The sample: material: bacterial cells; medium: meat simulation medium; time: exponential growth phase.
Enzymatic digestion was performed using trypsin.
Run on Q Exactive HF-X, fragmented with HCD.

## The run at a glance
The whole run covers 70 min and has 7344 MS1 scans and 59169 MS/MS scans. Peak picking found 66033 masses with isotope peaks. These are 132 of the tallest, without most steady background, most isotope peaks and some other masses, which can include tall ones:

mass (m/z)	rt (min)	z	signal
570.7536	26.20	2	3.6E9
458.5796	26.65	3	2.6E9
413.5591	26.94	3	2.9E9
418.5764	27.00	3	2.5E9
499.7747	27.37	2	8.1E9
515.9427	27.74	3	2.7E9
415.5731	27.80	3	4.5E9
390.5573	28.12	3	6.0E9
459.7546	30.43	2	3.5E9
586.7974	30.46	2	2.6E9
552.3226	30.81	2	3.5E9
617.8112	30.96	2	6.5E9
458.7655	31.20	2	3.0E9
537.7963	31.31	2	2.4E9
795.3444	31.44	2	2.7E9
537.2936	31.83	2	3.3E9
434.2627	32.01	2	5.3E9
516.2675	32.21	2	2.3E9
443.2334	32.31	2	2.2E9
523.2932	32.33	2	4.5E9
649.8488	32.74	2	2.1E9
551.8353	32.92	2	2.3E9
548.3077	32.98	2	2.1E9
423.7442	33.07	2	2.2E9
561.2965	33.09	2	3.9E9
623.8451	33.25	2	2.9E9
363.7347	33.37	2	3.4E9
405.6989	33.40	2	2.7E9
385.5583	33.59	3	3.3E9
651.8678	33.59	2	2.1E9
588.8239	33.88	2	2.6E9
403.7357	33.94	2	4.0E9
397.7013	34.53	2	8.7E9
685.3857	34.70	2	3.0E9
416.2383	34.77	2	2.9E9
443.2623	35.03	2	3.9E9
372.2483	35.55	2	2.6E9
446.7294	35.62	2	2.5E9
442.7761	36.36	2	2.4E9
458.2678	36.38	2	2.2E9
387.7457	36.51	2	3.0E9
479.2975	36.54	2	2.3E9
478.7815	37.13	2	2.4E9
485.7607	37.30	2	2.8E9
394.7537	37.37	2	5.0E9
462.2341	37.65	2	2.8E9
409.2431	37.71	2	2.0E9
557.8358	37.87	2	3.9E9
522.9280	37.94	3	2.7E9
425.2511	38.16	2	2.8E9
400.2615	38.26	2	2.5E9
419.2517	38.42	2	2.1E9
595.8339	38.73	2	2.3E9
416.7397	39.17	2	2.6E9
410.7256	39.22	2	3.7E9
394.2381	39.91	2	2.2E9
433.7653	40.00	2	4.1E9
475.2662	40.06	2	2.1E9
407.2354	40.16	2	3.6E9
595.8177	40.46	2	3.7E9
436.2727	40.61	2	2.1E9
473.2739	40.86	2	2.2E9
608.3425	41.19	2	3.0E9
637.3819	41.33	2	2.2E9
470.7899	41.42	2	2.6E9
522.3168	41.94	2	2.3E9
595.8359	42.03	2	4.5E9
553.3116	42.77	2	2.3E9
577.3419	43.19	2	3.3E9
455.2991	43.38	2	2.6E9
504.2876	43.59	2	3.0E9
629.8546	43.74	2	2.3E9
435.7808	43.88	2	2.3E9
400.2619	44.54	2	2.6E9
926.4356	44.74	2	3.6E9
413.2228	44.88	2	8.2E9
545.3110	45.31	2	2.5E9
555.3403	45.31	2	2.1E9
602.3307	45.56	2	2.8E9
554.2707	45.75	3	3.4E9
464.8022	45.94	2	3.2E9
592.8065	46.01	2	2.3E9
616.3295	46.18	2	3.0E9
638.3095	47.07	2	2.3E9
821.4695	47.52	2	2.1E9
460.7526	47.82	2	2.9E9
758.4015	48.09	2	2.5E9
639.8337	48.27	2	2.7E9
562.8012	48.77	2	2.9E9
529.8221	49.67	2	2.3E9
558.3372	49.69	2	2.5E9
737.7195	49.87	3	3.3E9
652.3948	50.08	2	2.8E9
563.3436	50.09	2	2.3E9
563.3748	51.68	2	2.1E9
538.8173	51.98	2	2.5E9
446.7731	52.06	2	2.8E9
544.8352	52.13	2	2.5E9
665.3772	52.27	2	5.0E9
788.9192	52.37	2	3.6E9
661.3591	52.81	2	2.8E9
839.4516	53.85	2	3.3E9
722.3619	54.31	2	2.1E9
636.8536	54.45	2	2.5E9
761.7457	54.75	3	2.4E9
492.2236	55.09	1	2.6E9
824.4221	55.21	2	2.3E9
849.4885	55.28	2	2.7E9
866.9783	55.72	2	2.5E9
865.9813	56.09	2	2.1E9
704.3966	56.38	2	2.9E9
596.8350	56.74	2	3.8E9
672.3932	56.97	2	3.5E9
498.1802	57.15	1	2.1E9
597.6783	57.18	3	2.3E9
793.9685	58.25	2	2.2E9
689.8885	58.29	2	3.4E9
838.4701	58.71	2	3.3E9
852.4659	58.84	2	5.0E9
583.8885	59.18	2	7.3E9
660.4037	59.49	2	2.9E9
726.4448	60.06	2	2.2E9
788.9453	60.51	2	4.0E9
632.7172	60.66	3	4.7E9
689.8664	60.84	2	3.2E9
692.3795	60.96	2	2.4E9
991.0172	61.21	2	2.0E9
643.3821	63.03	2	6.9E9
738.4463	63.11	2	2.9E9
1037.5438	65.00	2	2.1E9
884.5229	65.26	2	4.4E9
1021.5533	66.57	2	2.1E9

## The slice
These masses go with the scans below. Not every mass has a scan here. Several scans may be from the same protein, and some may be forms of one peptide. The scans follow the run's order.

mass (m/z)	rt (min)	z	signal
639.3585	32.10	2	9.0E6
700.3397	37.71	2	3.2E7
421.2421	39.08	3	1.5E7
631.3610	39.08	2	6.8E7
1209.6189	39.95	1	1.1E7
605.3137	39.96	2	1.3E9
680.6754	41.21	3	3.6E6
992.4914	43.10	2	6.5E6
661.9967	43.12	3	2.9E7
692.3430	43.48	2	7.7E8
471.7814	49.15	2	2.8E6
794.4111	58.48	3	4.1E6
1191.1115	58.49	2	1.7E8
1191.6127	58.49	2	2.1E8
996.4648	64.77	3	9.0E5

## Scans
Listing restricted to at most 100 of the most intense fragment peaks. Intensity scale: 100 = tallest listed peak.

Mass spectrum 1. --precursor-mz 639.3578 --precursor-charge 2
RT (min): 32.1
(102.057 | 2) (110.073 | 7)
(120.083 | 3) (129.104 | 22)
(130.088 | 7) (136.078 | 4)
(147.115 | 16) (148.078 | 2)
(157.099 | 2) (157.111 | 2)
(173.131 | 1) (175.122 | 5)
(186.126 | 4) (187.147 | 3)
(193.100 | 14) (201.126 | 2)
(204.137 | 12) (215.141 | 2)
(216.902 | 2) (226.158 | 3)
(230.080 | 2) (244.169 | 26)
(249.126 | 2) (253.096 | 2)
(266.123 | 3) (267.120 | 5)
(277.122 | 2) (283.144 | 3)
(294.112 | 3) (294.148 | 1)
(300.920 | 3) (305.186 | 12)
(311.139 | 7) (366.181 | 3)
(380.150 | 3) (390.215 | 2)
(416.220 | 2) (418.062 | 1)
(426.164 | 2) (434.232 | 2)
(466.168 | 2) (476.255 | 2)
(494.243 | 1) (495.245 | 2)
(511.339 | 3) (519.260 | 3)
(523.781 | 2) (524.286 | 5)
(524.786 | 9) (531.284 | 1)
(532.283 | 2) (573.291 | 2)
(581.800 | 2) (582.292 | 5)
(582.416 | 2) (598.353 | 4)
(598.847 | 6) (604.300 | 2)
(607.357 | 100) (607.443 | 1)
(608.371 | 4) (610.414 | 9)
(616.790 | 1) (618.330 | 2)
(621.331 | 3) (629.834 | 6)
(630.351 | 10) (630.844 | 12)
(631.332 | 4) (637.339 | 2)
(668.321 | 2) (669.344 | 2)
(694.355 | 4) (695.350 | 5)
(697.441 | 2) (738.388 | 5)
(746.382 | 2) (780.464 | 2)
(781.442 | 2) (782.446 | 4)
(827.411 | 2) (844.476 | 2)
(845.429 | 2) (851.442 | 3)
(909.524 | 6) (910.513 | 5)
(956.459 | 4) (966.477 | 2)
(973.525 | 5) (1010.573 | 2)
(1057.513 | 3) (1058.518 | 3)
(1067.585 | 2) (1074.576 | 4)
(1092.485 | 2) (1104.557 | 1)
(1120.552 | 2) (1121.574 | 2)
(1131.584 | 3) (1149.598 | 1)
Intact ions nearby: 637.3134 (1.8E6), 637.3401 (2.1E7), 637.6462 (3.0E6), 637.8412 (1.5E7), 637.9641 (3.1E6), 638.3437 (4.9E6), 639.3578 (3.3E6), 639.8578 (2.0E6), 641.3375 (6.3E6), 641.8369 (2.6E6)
Assignment: RIGALVSM(ox)ETGK
Confidence: 99%
From: Large ribosomal subunit assembly factor BipA (typA, A0A1D2L7H3)
Fragment matches: 102.06 is imm. E | 129.10 is y1-H2O | 130.09 is y1-NH3 | 147.12 is y1 | 186.13 is y2-H2O | 204.14 is y2 | 305.19 is y3 | 416.22 is y4-H2O | 434.23 is y4 | 476.26 is y9++ | 511.34 is b5 | 582.42 is a6 | 604.30 is y6-CH4SO | 607.36 is p-CH4SO++ | 610.41 is b6 | 630.35 is p-H2O++ | 630.84 is p-NH3++ | 697.44 is b7 | 844.48 is b8 | 909.52 is b9-CH4SO | 973.53 is b9 | 1010.57 is b10-CH4SO | 1074.58 is b10 | 1104.56 is y11-NH3 | 1121.57 is y11 | 1131.58 is b11

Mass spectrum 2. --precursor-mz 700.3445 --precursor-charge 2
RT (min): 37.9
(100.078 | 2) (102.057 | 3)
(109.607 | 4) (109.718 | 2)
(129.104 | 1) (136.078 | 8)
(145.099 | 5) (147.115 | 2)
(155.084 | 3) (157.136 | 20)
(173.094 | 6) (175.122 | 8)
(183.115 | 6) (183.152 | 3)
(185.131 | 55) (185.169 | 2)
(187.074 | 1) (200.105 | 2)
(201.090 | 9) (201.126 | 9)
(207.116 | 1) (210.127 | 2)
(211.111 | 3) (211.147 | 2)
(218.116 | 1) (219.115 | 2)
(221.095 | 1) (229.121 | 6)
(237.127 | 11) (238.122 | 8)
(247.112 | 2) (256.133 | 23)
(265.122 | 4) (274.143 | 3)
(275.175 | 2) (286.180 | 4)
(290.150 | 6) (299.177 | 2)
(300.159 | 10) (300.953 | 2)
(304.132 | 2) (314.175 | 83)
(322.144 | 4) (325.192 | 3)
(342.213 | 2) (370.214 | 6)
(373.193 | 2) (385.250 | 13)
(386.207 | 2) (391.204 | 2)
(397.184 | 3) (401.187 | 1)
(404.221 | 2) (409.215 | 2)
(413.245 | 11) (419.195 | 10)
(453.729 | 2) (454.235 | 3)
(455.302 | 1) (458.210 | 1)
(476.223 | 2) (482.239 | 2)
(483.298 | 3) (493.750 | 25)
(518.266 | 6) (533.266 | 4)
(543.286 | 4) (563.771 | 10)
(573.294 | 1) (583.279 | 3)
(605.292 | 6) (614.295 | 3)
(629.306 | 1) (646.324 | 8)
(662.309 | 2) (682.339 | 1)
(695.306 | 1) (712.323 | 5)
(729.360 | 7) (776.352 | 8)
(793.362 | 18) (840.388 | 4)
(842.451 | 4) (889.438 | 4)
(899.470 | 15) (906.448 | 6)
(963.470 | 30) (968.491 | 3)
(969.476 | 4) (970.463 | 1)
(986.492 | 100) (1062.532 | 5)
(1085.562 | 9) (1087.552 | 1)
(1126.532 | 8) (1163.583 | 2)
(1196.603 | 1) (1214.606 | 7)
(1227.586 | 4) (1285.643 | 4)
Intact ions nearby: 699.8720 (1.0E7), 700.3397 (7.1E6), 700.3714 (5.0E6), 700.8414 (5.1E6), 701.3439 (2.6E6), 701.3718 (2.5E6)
Assignment: ATTYGIM(ox)QVEDR
Confidence: 90%
From: Large ribosomal subunit assembly factor BipA (typA, A0A1D2L7H3)
Fragment matches: 102.06 is imm. E | 136.08 is imm. Y | 145.10 is a2 | 155.08 is b2-H2O | 173.09 is b2 | 175.12 is y1 | 256.13 is b3-H2O | 274.14 is b3 | 290.15 is y2 | 304.13 is int TYG-H2O | 322.14 is int TYG | 397.18 is y6++ | 401.19 is y3-H2O | 419.20 is y3 | 453.73 is y7++ | 476.22 is b5-H2O | 482.24 is y8++ | 518.27 is y4 | 563.77 is y9++ | 605.29 is y10-H2O++ | 614.30 is y10++ | 646.32 is y5 | 729.36 is y6-CH4SO | 793.36 is y6 | 842.45 is y7-CH4SO | 899.47 is y8-CH4SO | 906.45 is y7 | 963.47 is y8 | 1062.53 is y9-CH4SO | 1126.53 is y9 | 1163.58 is y10-CH4SO | 1227.59 is y10
Probably co-isolated: IAEVPLNEEEQK, 2+, precursor 699.87. Ions: 147.12 is y1 | 185.13 is b2 | 275.18 is y2 | 314.18 is b3 | 404.22 is y3 | 413.25 is b4 | 533.27 is y4 | 662.31 is y5 | 776.35 is y6 | 889.44 is y7 | 986.49 is y8 | 1085.56 is y9 | 1214.61 is y10 | 1285.64 is y11

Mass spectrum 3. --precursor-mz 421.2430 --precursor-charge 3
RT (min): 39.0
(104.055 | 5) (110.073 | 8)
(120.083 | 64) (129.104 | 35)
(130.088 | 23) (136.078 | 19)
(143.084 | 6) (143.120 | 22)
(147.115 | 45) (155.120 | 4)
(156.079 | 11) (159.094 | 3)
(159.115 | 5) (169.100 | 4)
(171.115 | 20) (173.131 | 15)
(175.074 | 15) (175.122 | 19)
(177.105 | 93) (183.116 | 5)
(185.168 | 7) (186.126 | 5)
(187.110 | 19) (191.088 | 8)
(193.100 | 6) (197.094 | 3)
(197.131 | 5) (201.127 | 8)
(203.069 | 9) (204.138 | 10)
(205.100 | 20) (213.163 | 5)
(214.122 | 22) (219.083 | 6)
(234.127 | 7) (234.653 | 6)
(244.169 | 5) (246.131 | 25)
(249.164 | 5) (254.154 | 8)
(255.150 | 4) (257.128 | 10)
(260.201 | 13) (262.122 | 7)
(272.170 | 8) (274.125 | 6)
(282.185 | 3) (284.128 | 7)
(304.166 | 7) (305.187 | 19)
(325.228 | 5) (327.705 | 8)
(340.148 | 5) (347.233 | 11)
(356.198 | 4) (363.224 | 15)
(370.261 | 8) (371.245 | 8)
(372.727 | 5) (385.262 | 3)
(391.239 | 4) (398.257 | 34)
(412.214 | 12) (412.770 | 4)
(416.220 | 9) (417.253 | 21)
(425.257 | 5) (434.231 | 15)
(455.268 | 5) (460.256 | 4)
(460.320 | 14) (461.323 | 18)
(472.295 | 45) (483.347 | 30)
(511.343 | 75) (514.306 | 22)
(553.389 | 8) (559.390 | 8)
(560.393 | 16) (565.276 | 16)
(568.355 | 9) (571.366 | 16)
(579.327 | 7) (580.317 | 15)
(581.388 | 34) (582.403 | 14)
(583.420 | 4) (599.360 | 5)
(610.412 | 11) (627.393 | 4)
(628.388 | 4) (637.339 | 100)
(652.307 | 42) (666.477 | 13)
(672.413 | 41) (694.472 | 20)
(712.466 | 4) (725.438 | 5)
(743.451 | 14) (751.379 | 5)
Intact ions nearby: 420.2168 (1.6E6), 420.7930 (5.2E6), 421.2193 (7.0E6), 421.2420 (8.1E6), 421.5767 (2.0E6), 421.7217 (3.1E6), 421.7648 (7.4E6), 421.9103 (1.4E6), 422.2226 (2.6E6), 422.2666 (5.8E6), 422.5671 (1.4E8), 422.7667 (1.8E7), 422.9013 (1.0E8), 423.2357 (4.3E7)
Against scan 1, this peptide measures about 15.99 Da lighter. Recurring here: that scan's b5, b6, y1, y2, y3 and y4.
Assignment: RIGALVSMETGK
Confidence: 99%
From: Large ribosomal subunit assembly factor BipA (typA, A0A1D2L7H3)
Fragment matches: 104.06 is imm. M | 129.10 is y1-H2O | 130.09 is y1-NH3 | 147.12 is y1 | 186.13 is y2-H2O | 187.11 is y2-NH3 | 204.14 is y2 | 305.19 is y3 | 370.26 is a4 | 398.26 is b4 | 416.22 is y4-H2O | 434.23 is y4 | 483.35 is a5 | 511.34 is b5 | 565.28 is y5 | 610.41 is b6 | 652.31 is y6 | 751.38 is y7

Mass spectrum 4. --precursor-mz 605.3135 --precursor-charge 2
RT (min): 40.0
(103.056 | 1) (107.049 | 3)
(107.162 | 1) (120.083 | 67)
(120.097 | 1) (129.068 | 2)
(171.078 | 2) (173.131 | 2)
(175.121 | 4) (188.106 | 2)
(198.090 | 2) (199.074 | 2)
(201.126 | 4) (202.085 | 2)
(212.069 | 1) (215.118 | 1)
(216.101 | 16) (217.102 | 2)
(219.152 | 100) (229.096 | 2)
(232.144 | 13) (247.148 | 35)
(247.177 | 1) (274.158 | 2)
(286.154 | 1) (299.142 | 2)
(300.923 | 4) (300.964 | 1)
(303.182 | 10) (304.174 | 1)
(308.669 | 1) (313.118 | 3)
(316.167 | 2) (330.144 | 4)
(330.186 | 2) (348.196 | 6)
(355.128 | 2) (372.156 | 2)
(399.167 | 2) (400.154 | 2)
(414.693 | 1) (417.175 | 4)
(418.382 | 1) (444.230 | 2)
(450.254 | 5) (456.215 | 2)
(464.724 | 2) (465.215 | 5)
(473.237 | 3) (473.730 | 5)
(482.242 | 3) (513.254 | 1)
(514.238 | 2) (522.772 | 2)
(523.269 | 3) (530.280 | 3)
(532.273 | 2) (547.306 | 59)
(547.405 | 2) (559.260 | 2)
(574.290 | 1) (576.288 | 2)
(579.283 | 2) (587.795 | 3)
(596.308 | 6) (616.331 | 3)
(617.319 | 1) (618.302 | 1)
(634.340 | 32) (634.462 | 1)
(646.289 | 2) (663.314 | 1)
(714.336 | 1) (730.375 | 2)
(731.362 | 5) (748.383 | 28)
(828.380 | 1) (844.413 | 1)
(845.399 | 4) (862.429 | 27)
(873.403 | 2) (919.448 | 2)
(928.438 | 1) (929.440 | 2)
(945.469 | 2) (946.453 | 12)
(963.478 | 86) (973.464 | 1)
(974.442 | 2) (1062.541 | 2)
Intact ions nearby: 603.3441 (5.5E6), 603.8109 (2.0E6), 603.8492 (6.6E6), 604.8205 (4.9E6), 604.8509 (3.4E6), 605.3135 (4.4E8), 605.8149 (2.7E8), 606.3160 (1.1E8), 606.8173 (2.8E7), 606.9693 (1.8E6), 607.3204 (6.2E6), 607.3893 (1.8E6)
Assignment: FVTNNSPFAGR
Confidence: 99%
From: Large ribosomal subunit assembly factor BipA (typA, A0A1D2L7H3)
Fragment matches: 120.08 is imm. F | 129.07 is int AG | 173.13 is int VT-CO | 175.12 is y1 | 188.11 is int TN-CO | 198.09 is int TN-H2O | 201.13 is int VT | 202.09 is int NS | 215.12 is y2-NH3 | 216.10 is int TN | 219.15 is a2 | 229.10 is int NN | 232.14 is y2 | 247.15 is b2 | 274.16 is y5++ | 286.15 is y3-NH3 | 303.18 is y3 | 308.67 is y6-H2O++ | 316.17 is int PFA | 330.14 is int TNN | 330.19 is b3-H2O | 348.20 is b3 | 444.23 is b4-H2O | 450.25 is y4 | 473.24 is y9-H2O++ | 473.73 is y9-NH3++ | 482.24 is y9++ | 522.77 is y10-H2O++ | 523.27 is y10-NH3++ | 530.28 is y5-NH3 | 547.31 is y5 | 559.26 is b5-NH3 | 576.29 is b5 | 596.31 is p-H2O++ | 616.33 is y6-H2O | 634.34 is y6 | 646.29 is b6-NH3 | 663.31 is b6 | 730.38 is y7-H2O | 731.36 is y7-NH3 | 748.38 is y7 | 844.41 is y8-H2O | 845.40 is y8-NH3 | 862.43 is y8 | 945.47 is y9-H2O | 946.45 is y9-NH3 | 963.48 is y9 | 1062.54 is y10

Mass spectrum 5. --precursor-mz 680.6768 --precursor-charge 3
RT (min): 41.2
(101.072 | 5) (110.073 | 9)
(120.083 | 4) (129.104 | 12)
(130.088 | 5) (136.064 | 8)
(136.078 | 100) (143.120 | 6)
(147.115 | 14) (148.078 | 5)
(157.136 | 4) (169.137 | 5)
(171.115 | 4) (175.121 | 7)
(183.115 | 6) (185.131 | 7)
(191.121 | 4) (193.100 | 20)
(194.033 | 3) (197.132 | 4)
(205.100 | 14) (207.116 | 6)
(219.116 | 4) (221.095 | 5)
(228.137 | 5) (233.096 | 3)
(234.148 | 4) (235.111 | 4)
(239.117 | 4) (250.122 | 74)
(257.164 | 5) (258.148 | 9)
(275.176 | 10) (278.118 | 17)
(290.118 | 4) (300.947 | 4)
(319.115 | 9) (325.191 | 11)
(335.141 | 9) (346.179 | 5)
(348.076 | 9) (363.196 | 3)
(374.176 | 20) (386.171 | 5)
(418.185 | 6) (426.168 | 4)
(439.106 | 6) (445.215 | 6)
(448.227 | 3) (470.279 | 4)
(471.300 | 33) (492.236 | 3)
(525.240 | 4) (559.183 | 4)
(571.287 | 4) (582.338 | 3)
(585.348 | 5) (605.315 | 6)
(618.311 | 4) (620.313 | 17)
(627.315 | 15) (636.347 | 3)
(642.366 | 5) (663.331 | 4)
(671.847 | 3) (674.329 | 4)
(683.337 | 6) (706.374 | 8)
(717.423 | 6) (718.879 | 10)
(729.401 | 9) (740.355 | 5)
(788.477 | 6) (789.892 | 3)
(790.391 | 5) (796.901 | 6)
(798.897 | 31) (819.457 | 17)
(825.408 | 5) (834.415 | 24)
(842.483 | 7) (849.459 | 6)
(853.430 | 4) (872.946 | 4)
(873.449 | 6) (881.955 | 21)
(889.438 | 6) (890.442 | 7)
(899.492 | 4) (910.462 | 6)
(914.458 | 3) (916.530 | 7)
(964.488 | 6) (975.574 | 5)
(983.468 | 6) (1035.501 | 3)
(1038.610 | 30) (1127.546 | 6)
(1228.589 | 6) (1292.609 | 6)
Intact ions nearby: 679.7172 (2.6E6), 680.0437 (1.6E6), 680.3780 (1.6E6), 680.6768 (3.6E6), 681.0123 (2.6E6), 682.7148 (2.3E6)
Assignment: (cam)-GYGIINHTYDSYQPVQK
Confidence: 60%
Also possible: anything else 40%
From: Large ribosomal subunit assembly factor BipA (typA, A0A1D2L7H3), if the peptide is right
Fragment matches: 101.07 is imm. Q | 110.07 is imm. H | 129.10 is y1-H2O | 130.09 is y1-NH3 | 136.08 is imm. Y | 147.12 is y1 | 250.12 is a2 | 257.16 is y2-H2O | 258.15 is y2-NH3 | 275.18 is y2 | 278.12 is b2 | 325.19 is int QPV | 335.14 is b3 | 448.23 is b4 | 471.30 is y4 | 582.34 is y5-NH3 | 674.33 is y11-H2O++ | 683.34 is y11++ | 740.36 is y12++ | 796.90 is y13++ | 849.46 is y7 | 872.95 is y15-H2O++ | 873.45 is y15-NH3++ | 881.96 is y15++ | 964.49 is y8 | 1127.55 is y9

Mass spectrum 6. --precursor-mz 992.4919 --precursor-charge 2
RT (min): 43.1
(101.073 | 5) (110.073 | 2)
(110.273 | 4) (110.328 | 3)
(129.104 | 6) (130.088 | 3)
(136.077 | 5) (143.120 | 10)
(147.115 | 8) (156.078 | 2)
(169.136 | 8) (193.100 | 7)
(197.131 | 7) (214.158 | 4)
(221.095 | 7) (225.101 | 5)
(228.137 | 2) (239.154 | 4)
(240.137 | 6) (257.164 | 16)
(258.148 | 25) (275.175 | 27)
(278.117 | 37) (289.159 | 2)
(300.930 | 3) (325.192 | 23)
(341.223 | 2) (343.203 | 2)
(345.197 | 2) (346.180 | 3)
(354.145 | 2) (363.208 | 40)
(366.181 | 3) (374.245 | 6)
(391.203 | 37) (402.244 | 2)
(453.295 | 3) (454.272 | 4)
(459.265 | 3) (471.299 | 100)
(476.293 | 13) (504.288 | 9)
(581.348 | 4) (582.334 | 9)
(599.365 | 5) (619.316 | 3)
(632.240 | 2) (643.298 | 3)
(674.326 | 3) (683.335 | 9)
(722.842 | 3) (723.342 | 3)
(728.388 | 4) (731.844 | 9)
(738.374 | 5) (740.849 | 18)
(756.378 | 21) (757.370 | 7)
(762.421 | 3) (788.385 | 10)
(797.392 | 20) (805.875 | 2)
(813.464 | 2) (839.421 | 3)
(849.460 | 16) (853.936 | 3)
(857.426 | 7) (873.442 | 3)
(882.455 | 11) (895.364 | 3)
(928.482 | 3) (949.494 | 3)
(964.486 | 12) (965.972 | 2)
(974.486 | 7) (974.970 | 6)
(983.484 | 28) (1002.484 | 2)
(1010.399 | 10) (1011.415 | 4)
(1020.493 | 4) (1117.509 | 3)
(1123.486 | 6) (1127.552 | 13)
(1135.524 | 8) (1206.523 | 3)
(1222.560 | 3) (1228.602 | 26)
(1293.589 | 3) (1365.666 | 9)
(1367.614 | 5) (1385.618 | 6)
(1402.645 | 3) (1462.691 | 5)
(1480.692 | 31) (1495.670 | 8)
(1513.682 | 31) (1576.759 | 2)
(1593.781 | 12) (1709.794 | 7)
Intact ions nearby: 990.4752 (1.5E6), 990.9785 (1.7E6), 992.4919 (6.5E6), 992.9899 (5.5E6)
Assignment: GYGIIN(deam)HTYDSYQPVQK
Confidence: 99%
From: Large ribosomal subunit assembly factor BipA (typA, A0A1D2L7H3)
Fragment matches: 101.07 is imm. Q | 110.07 is imm. H | 129.10 is y1-H2O | 130.09 is y1-NH3 | 136.08 is imm. Y | 147.12 is y1 | 169.14 is int PV-CO | 193.10 is a2 | 197.13 is int PV | 221.10 is b2 | 228.14 is int VQ | 257.16 is y2-H2O | 258.15 is y2-NH3 | 275.18 is y2 | 278.12 is b3 | 325.19 is int QPV | 354.15 is int N(deam)HT | 363.21 is a4 | 366.18 is int IN(deam)H | 374.25 is y3 | 391.20 is b4 | 454.27 is y4-NH3 | 471.30 is y4 | 476.29 is a5 | 504.29 is b5 | 582.33 is y5-NH3 | 599.37 is y5 | 619.32 is b6 | 674.33 is y11-H2O++ | 683.34 is y11++ | 728.39 is a7 | 731.84 is y12-H2O++ | 738.37 is b7-H2O | 740.85 is y12++ | 756.38 is b7 | 762.42 is y6 | 788.39 is y13-H2O++ | 797.39 is y13++ | 805.88 is b14++ | 839.42 is b8-H2O | 849.46 is y7 | 853.94 is y14++ | 857.43 is b8 | 873.44 is y15-H2O++ | 882.46 is y15++ | 964.49 is y8 | 983.48 is p-H2O++ | 1002.48 is b9-H2O | 1020.49 is b9 | 1117.51 is b10-H2O | 1127.55 is y9 | 1135.52 is b10 | 1222.56 is b11 | 1228.60 is y10 | 1365.67 is y11 | 1367.61 is b12-H2O | 1385.62 is b12 | 1462.69 is y12-H2O | 1480.69 is y12 | 1495.67 is b13-H2O | 1513.68 is b13 | 1576.76 is y13-NH3 | 1593.78 is y13 | 1709.79 is b15

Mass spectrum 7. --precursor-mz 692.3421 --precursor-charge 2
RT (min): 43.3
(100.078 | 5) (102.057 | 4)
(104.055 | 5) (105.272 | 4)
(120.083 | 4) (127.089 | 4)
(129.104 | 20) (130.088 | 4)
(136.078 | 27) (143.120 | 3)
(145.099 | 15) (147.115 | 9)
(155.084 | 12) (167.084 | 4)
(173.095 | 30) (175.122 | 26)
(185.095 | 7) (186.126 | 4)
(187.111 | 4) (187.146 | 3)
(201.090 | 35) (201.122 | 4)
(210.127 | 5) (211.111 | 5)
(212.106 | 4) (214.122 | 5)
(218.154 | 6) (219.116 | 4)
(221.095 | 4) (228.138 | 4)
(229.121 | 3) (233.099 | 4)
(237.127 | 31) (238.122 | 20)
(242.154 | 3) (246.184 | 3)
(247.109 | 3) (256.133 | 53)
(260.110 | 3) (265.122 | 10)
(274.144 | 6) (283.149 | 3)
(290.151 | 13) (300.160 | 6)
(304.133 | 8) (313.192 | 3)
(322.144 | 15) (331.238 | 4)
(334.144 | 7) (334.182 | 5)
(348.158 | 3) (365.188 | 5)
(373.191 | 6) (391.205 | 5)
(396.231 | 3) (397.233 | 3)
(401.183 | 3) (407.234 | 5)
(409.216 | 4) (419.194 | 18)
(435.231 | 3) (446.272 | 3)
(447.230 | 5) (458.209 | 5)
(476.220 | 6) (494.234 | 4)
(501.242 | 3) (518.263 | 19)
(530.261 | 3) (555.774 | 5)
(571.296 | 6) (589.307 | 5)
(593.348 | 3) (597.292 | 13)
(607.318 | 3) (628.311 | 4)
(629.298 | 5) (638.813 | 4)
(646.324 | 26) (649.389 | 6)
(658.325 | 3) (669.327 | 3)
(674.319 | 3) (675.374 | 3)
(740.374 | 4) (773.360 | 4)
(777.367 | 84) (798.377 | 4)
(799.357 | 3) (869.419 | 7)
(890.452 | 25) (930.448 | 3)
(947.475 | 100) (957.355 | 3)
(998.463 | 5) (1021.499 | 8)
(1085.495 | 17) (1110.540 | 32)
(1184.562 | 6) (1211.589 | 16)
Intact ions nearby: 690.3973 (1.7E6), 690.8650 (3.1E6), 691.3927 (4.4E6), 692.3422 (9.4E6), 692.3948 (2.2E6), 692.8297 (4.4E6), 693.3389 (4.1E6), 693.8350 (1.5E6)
Against scan 2, the neutral mass is about 16.00 Da lighter. Shared peaks include scan 2's b2, b3, y1, y2, y3, y4 and y5. Shifted by that mass, divided by the ion's charge: scan 2's y6 to 777.37, y7 to 890.45, y8 to 947.48, y9 to 1110.54, y9++ to 555.77.
Assignment: ATTYGIMQVEDR
Confidence: 99%
From: Large ribosomal subunit assembly factor BipA (typA, A0A1D2L7H3)
Fragment matches: 102.06 is imm. E | 104.06 is imm. M | 136.08 is imm. Y | 145.10 is a2 | 155.08 is b2-H2O | 173.10 is b2 | 175.12 is y1 | 211.11 is int VE-H2O | 221.10 is int YG | 228.14 is int QV | 229.12 is int VE | 237.13 is int TY-CO | 247.11 is int TY-H2O | 256.13 is b3-H2O | 260.11 is int MQ | 265.12 is int TY | 274.14 is b3 | 290.15 is y2 | 304.13 is int TYG-H2O | 322.14 is int TYG | 334.18 is int YGI | 401.18 is y3-H2O | 419.19 is y3 | 435.23 is int TYGI | 476.22 is b5-H2O | 494.23 is b5 | 501.24 is y4-NH3 | 518.26 is y4 | 555.77 is y9++ | 589.31 is b6-H2O | 597.29 is y10-H2O++ | 607.32 is b6 | 628.31 is y5-H2O | 629.30 is y5-NH3 | 646.32 is y5 | 777.37 is y6 | 890.45 is y7 | 930.45 is y8-NH3 | 947.48 is y8 | 1110.54 is y9 | 1211.59 is y10
Probably co-isolated: AEVSEEM(ox)FDLAK, 2+, precursor 692.83. Ions: 147.12 is y1 | 201.09 is b2 | 218.15 is y2 | 300.16 is b3 | 331.24 is y3 | 740.37 is y6 | 869.42 is y7 | 998.46 is y8 | 1085.50 is y9 | 1184.56 is y10

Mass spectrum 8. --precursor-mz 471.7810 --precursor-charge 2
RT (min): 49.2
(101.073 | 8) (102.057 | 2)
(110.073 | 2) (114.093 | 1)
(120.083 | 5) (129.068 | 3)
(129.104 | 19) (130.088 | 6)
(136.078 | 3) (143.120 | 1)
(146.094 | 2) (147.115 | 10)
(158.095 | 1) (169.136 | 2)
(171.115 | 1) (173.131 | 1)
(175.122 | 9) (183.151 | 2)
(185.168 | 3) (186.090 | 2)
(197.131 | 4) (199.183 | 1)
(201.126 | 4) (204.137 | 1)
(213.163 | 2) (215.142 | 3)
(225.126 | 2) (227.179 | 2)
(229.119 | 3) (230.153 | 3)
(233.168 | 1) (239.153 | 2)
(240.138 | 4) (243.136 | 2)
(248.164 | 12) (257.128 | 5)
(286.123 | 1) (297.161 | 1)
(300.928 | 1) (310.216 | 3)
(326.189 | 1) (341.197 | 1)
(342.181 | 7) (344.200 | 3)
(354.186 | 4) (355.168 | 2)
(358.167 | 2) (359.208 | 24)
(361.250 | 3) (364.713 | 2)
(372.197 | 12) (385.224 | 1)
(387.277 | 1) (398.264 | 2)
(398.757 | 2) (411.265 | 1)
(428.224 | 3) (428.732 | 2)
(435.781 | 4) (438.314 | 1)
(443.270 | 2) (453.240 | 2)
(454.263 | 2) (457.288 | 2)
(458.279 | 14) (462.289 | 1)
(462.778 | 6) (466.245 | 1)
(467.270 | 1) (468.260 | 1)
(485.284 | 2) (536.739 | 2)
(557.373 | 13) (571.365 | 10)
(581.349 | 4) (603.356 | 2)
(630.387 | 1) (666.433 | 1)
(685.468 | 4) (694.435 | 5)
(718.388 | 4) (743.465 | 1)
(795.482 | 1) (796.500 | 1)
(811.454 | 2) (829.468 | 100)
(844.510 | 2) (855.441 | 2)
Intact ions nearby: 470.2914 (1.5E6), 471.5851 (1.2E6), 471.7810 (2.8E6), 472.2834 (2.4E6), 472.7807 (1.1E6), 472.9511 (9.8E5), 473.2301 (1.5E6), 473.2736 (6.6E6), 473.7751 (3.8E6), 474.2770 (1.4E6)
Assignment: LQ(-nh3)FLVPSR
Confidence: 75%
Also possible: anything else 25%
From: Large ribosomal subunit assembly factor BipA (typA, A0A1D2L7H3), if the peptide is right
Fragment matches: 120.08 is imm. F | 158.10 is y1-NH3 | 175.12 is y1 | 185.17 is int LV-CO | 197.13 is a2 | 213.16 is int LV | 225.13 is b2 | 310.22 is int LVP | 341.20 is y3-H2O | 342.18 is y3-NH3 | 344.20 is a3 | 354.19 is b3-H2O | 355.17 is b3-NH3 | 359.21 is y3 | 372.20 is b3 | 457.29 is a4 | 458.28 is y4 | 462.78 is p-H2O++ | 467.27 is b4-H2O | 468.26 is b4-NH3 | 485.28 is b4 | 571.37 is y5 | 811.45 is y7-H2O | 829.47 is y7

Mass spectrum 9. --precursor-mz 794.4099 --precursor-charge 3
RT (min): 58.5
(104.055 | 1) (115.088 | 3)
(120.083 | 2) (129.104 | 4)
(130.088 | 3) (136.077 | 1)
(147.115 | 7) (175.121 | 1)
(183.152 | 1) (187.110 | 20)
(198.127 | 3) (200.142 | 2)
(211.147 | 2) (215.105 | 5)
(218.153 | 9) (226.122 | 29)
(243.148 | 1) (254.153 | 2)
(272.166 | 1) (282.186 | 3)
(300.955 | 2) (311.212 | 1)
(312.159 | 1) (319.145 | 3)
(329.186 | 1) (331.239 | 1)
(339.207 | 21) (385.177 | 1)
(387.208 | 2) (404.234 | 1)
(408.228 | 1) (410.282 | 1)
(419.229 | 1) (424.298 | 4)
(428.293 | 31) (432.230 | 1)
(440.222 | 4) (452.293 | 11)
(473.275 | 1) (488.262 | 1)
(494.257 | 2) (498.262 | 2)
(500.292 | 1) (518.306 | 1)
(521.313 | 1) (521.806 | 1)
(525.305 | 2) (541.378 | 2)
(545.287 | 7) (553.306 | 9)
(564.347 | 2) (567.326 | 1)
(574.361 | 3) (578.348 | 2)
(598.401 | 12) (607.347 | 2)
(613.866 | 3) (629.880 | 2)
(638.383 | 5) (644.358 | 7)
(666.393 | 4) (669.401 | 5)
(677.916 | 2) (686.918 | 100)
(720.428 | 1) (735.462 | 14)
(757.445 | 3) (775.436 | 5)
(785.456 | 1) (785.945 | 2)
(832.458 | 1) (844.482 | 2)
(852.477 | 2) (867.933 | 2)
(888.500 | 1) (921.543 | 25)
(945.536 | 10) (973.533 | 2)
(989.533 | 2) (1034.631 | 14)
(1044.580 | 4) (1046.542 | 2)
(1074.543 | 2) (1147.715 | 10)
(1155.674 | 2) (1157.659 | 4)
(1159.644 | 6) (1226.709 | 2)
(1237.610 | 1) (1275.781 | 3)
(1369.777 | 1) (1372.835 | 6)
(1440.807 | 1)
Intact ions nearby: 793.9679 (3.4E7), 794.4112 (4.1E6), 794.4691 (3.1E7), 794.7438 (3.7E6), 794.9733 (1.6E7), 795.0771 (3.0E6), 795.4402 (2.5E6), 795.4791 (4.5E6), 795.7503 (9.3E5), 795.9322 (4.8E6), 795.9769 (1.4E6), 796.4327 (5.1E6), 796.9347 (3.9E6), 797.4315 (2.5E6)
Assignment: GTIFVEPGTEIYEGMIVGQNAR
Confidence: 90%
From: Large ribosomal subunit assembly factor BipA (typA, A0A1D2L7H3)
Fragment matches: 104.06 is imm. M | 120.08 is imm. F | 136.08 is imm. Y | 175.12 is y1 | 254.15 is b3-H2O | 272.17 is b3 | 419.23 is b4 | 488.26 is y4 | 500.29 is b5-H2O | 518.31 is b5 | 545.29 is y5 | 644.36 is y6 | 757.45 is y7 | 867.93 is y16++ | 888.50 is y8 | 1046.54 is y19-H2O++ | 1074.54 is y10 | 1237.61 is y11
Probably co-isolated: DVPQLIWHGLPLAK, 2+, precursor 793.97. Ions: 147.12 is y1 | 215.11 is b2 | 218.15 is y2 | 312.16 is b3 | 331.24 is y3 | 428.29 is y4 | 440.22 is b4 | 541.38 is y5 | 553.31 is b5 | 598.40 is y6 | 666.39 is b6 | 735.46 is y7 | 852.48 is b7 | 921.54 is y8 | 989.53 is b8 | 1034.63 is y9 | 1147.72 is y10 | 1159.64 is b10 | 1275.78 is y11 | 1369.78 is b12 | 1372.84 is y12

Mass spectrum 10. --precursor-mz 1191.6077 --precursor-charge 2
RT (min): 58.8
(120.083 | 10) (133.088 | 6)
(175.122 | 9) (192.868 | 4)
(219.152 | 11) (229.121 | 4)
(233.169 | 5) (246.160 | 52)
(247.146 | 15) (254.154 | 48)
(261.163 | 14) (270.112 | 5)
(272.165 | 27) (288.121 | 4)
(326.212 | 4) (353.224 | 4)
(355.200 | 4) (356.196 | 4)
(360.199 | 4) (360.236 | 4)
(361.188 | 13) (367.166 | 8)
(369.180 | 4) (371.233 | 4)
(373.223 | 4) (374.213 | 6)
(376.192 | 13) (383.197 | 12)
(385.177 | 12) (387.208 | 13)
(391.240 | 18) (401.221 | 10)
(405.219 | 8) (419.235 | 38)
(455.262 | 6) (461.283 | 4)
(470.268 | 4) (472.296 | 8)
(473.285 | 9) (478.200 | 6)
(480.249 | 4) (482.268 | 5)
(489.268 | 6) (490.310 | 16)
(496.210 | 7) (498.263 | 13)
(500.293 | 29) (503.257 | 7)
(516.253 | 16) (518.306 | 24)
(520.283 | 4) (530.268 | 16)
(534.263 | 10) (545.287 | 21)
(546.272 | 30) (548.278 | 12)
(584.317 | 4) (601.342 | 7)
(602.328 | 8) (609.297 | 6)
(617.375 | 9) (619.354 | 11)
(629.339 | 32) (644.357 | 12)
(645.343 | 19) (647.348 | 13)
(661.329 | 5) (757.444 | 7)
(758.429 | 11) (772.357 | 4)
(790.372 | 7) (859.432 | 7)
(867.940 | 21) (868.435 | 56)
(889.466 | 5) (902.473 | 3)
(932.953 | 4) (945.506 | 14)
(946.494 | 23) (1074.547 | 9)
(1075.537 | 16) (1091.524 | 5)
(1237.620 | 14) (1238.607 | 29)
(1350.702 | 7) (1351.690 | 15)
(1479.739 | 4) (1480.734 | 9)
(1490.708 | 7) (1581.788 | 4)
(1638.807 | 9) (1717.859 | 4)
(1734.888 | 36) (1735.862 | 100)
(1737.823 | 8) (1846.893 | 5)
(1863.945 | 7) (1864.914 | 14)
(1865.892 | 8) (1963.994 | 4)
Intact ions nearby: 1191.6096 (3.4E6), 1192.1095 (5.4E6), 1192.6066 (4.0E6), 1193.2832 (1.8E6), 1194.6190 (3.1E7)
Compared with scan 9, the neutral mass is about 0.99 Da heavier. Shared peaks include that scan's b3, b4, b5 and y1. Moved by the same mass: scan 9's y5 to 546.27, y6 to 645.34, y7 to 758.43, y10 to 1075.54, y11 to 1238.61.
Assignment: GTIFVEPGTEIYEGMIVGQN(deam)AR
Confidence: 99%
From: Large ribosomal subunit assembly factor BipA (typA, A0A1D2L7H3)
Fragment matches: 120.08 is imm. F | 175.12 is y1 | 219.15 is int FV-CO | 229.12 is int VE | 233.17 is int IF-CO | 246.16 is y2 | 247.15 is int FV | 254.15 is b3-H2O | 261.16 is int IF | 270.11 is int GTE-H2O | 272.17 is b3 | 288.12 is int GTE | 360.24 is int IFV | 361.19 is y3 | 376.19 is int FVE | 383.20 is int VEPG | 385.18 is int EPGT | 391.24 is a4 | 401.22 is b4-H2O | 419.24 is b4 | 461.28 is int TIFV | 490.31 is a5 | 498.26 is int PGTEI | 500.29 is b5-H2O | 518.31 is b5 | 546.27 is y5 | 619.35 is a6 | 629.34 is b6-H2O | 645.34 is y6 | 647.35 is b6 | 661.33 is int PGTEIY | 758.43 is y7 | 859.43 is y16-H2O++ | 868.44 is y16++ | 889.47 is y8 | 902.47 is b9 | 932.95 is y17++ | 946.49 is y9 | 1075.54 is y10 | 1238.61 is y11 | 1351.69 is y12 | 1480.73 is y13 | 1581.79 is y14 | 1638.81 is y15 | 1717.86 is y16-H2O | 1735.86 is y16 | 1846.89 is y17-H2O | 1864.91 is y17

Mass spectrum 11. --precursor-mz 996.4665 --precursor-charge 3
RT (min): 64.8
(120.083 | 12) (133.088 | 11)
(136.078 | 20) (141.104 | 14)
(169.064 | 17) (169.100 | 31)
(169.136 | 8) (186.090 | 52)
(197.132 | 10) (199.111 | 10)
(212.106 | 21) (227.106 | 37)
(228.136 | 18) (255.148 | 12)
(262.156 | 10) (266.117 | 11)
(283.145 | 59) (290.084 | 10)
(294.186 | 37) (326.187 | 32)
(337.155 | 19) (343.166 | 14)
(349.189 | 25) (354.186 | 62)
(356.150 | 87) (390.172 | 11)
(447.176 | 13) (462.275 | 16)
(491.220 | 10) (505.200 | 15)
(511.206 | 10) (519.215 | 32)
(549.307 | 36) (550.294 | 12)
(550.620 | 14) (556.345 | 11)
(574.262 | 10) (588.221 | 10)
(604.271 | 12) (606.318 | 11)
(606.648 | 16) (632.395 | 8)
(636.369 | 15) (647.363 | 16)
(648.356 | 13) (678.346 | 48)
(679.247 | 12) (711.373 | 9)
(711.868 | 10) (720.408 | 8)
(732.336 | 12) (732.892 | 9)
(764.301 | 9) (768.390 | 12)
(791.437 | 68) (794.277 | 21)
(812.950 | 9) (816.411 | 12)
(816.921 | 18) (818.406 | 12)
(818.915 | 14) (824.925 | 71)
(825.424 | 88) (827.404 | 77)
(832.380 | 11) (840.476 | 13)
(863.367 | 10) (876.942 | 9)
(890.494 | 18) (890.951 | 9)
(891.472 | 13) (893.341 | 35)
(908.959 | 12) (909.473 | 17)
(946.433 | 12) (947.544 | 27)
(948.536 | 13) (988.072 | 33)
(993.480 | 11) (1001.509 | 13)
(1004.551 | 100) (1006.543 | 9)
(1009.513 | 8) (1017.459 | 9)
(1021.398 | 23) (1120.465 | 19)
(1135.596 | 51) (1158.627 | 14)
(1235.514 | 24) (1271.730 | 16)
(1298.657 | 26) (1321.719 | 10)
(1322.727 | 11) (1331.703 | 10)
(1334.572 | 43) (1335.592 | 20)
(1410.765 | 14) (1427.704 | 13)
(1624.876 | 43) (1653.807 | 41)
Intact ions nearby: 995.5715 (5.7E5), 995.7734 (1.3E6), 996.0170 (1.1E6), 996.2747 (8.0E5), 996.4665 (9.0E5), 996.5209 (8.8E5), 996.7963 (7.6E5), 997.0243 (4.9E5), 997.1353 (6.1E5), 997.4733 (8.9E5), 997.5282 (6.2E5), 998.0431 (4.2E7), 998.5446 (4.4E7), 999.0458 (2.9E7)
Assignment: C(cam)EPYEDVQVDVPEEYMGGVIESLSSR
Confidence: 99%
From: Large ribosomal subunit assembly factor BipA (typA, A0A1D2L7H3)
Fragment matches: 136.08 is imm. Y | 262.16 is y2 | 290.08 is b2 | 343.17 is int DVQ | 349.19 is y3 | 356.15 is int PEE | 390.17 is int EPY | 462.28 is y4 | 505.20 is int PYED | 519.22 is int EPYE | 549.31 is y5 | 604.27 is int PYEDV | 678.35 is y6 | 679.25 is b5 | 791.44 is y7 | 794.28 is b6 | 818.41 is y15-H2O++ | 818.92 is y15-H2O++ isotope | 827.40 is y15++ | 876.94 is y16++ | 890.49 is y8 | 893.34 is b7 | 947.54 is y9 | 1004.55 is y10 | 1021.40 is b8 | 1120.47 is b9 | 1135.60 is y11 | 1235.51 is b10 | 1298.66 is y12 | 1334.57 is b11 | 1427.70 is y13 | 1653.81 is y15

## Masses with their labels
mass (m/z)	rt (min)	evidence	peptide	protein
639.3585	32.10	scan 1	RIGALVSM(ox)ETGK	typA
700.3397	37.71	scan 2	ATTYGIM(ox)QVEDR	typA
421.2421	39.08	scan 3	RIGALVSMETGK	typA
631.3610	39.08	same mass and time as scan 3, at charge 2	RIGALVSMETGK	typA
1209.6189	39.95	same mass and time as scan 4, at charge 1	FVTNNSPFAGR	typA
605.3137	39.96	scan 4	FVTNNSPFAGR	typA
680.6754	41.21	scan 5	(cam)-GYGIINHTYDSYQPVQK (uncertain)	typA, if the peptide is right
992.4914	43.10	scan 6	GYGIIN(deam)HTYDSYQPVQK	typA
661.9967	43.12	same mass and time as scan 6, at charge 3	GYGIIN(deam)HTYDSYQPVQK	typA
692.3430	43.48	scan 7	ATTYGIMQVEDR	typA
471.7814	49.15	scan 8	LQ(-nh3)FLVPSR (uncertain)	typA, if the peptide is right
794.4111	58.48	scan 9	GTIFVEPGTEIYEGMIVGQNAR	typA
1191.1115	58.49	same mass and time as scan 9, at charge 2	GTIFVEPGTEIYEGMIVGQNAR	typA
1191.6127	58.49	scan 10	GTIFVEPGTEIYEGMIVGQN(deam)AR	typA
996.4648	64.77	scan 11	C(cam)EPYEDVQVDVPEEYMGGVIESLSSR	typA

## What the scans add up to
- Scans 1, 2, 3, 4, 6, 7, 9, 10 and 11: 6 peptides of Large ribosomal subunit assembly factor BipA (typA, A0A1D2L7H3). These scans cover residues 315-325, 401-426, 465-481 and 488-533 of its 609 residues. Scans 5 and 8 may belong here too.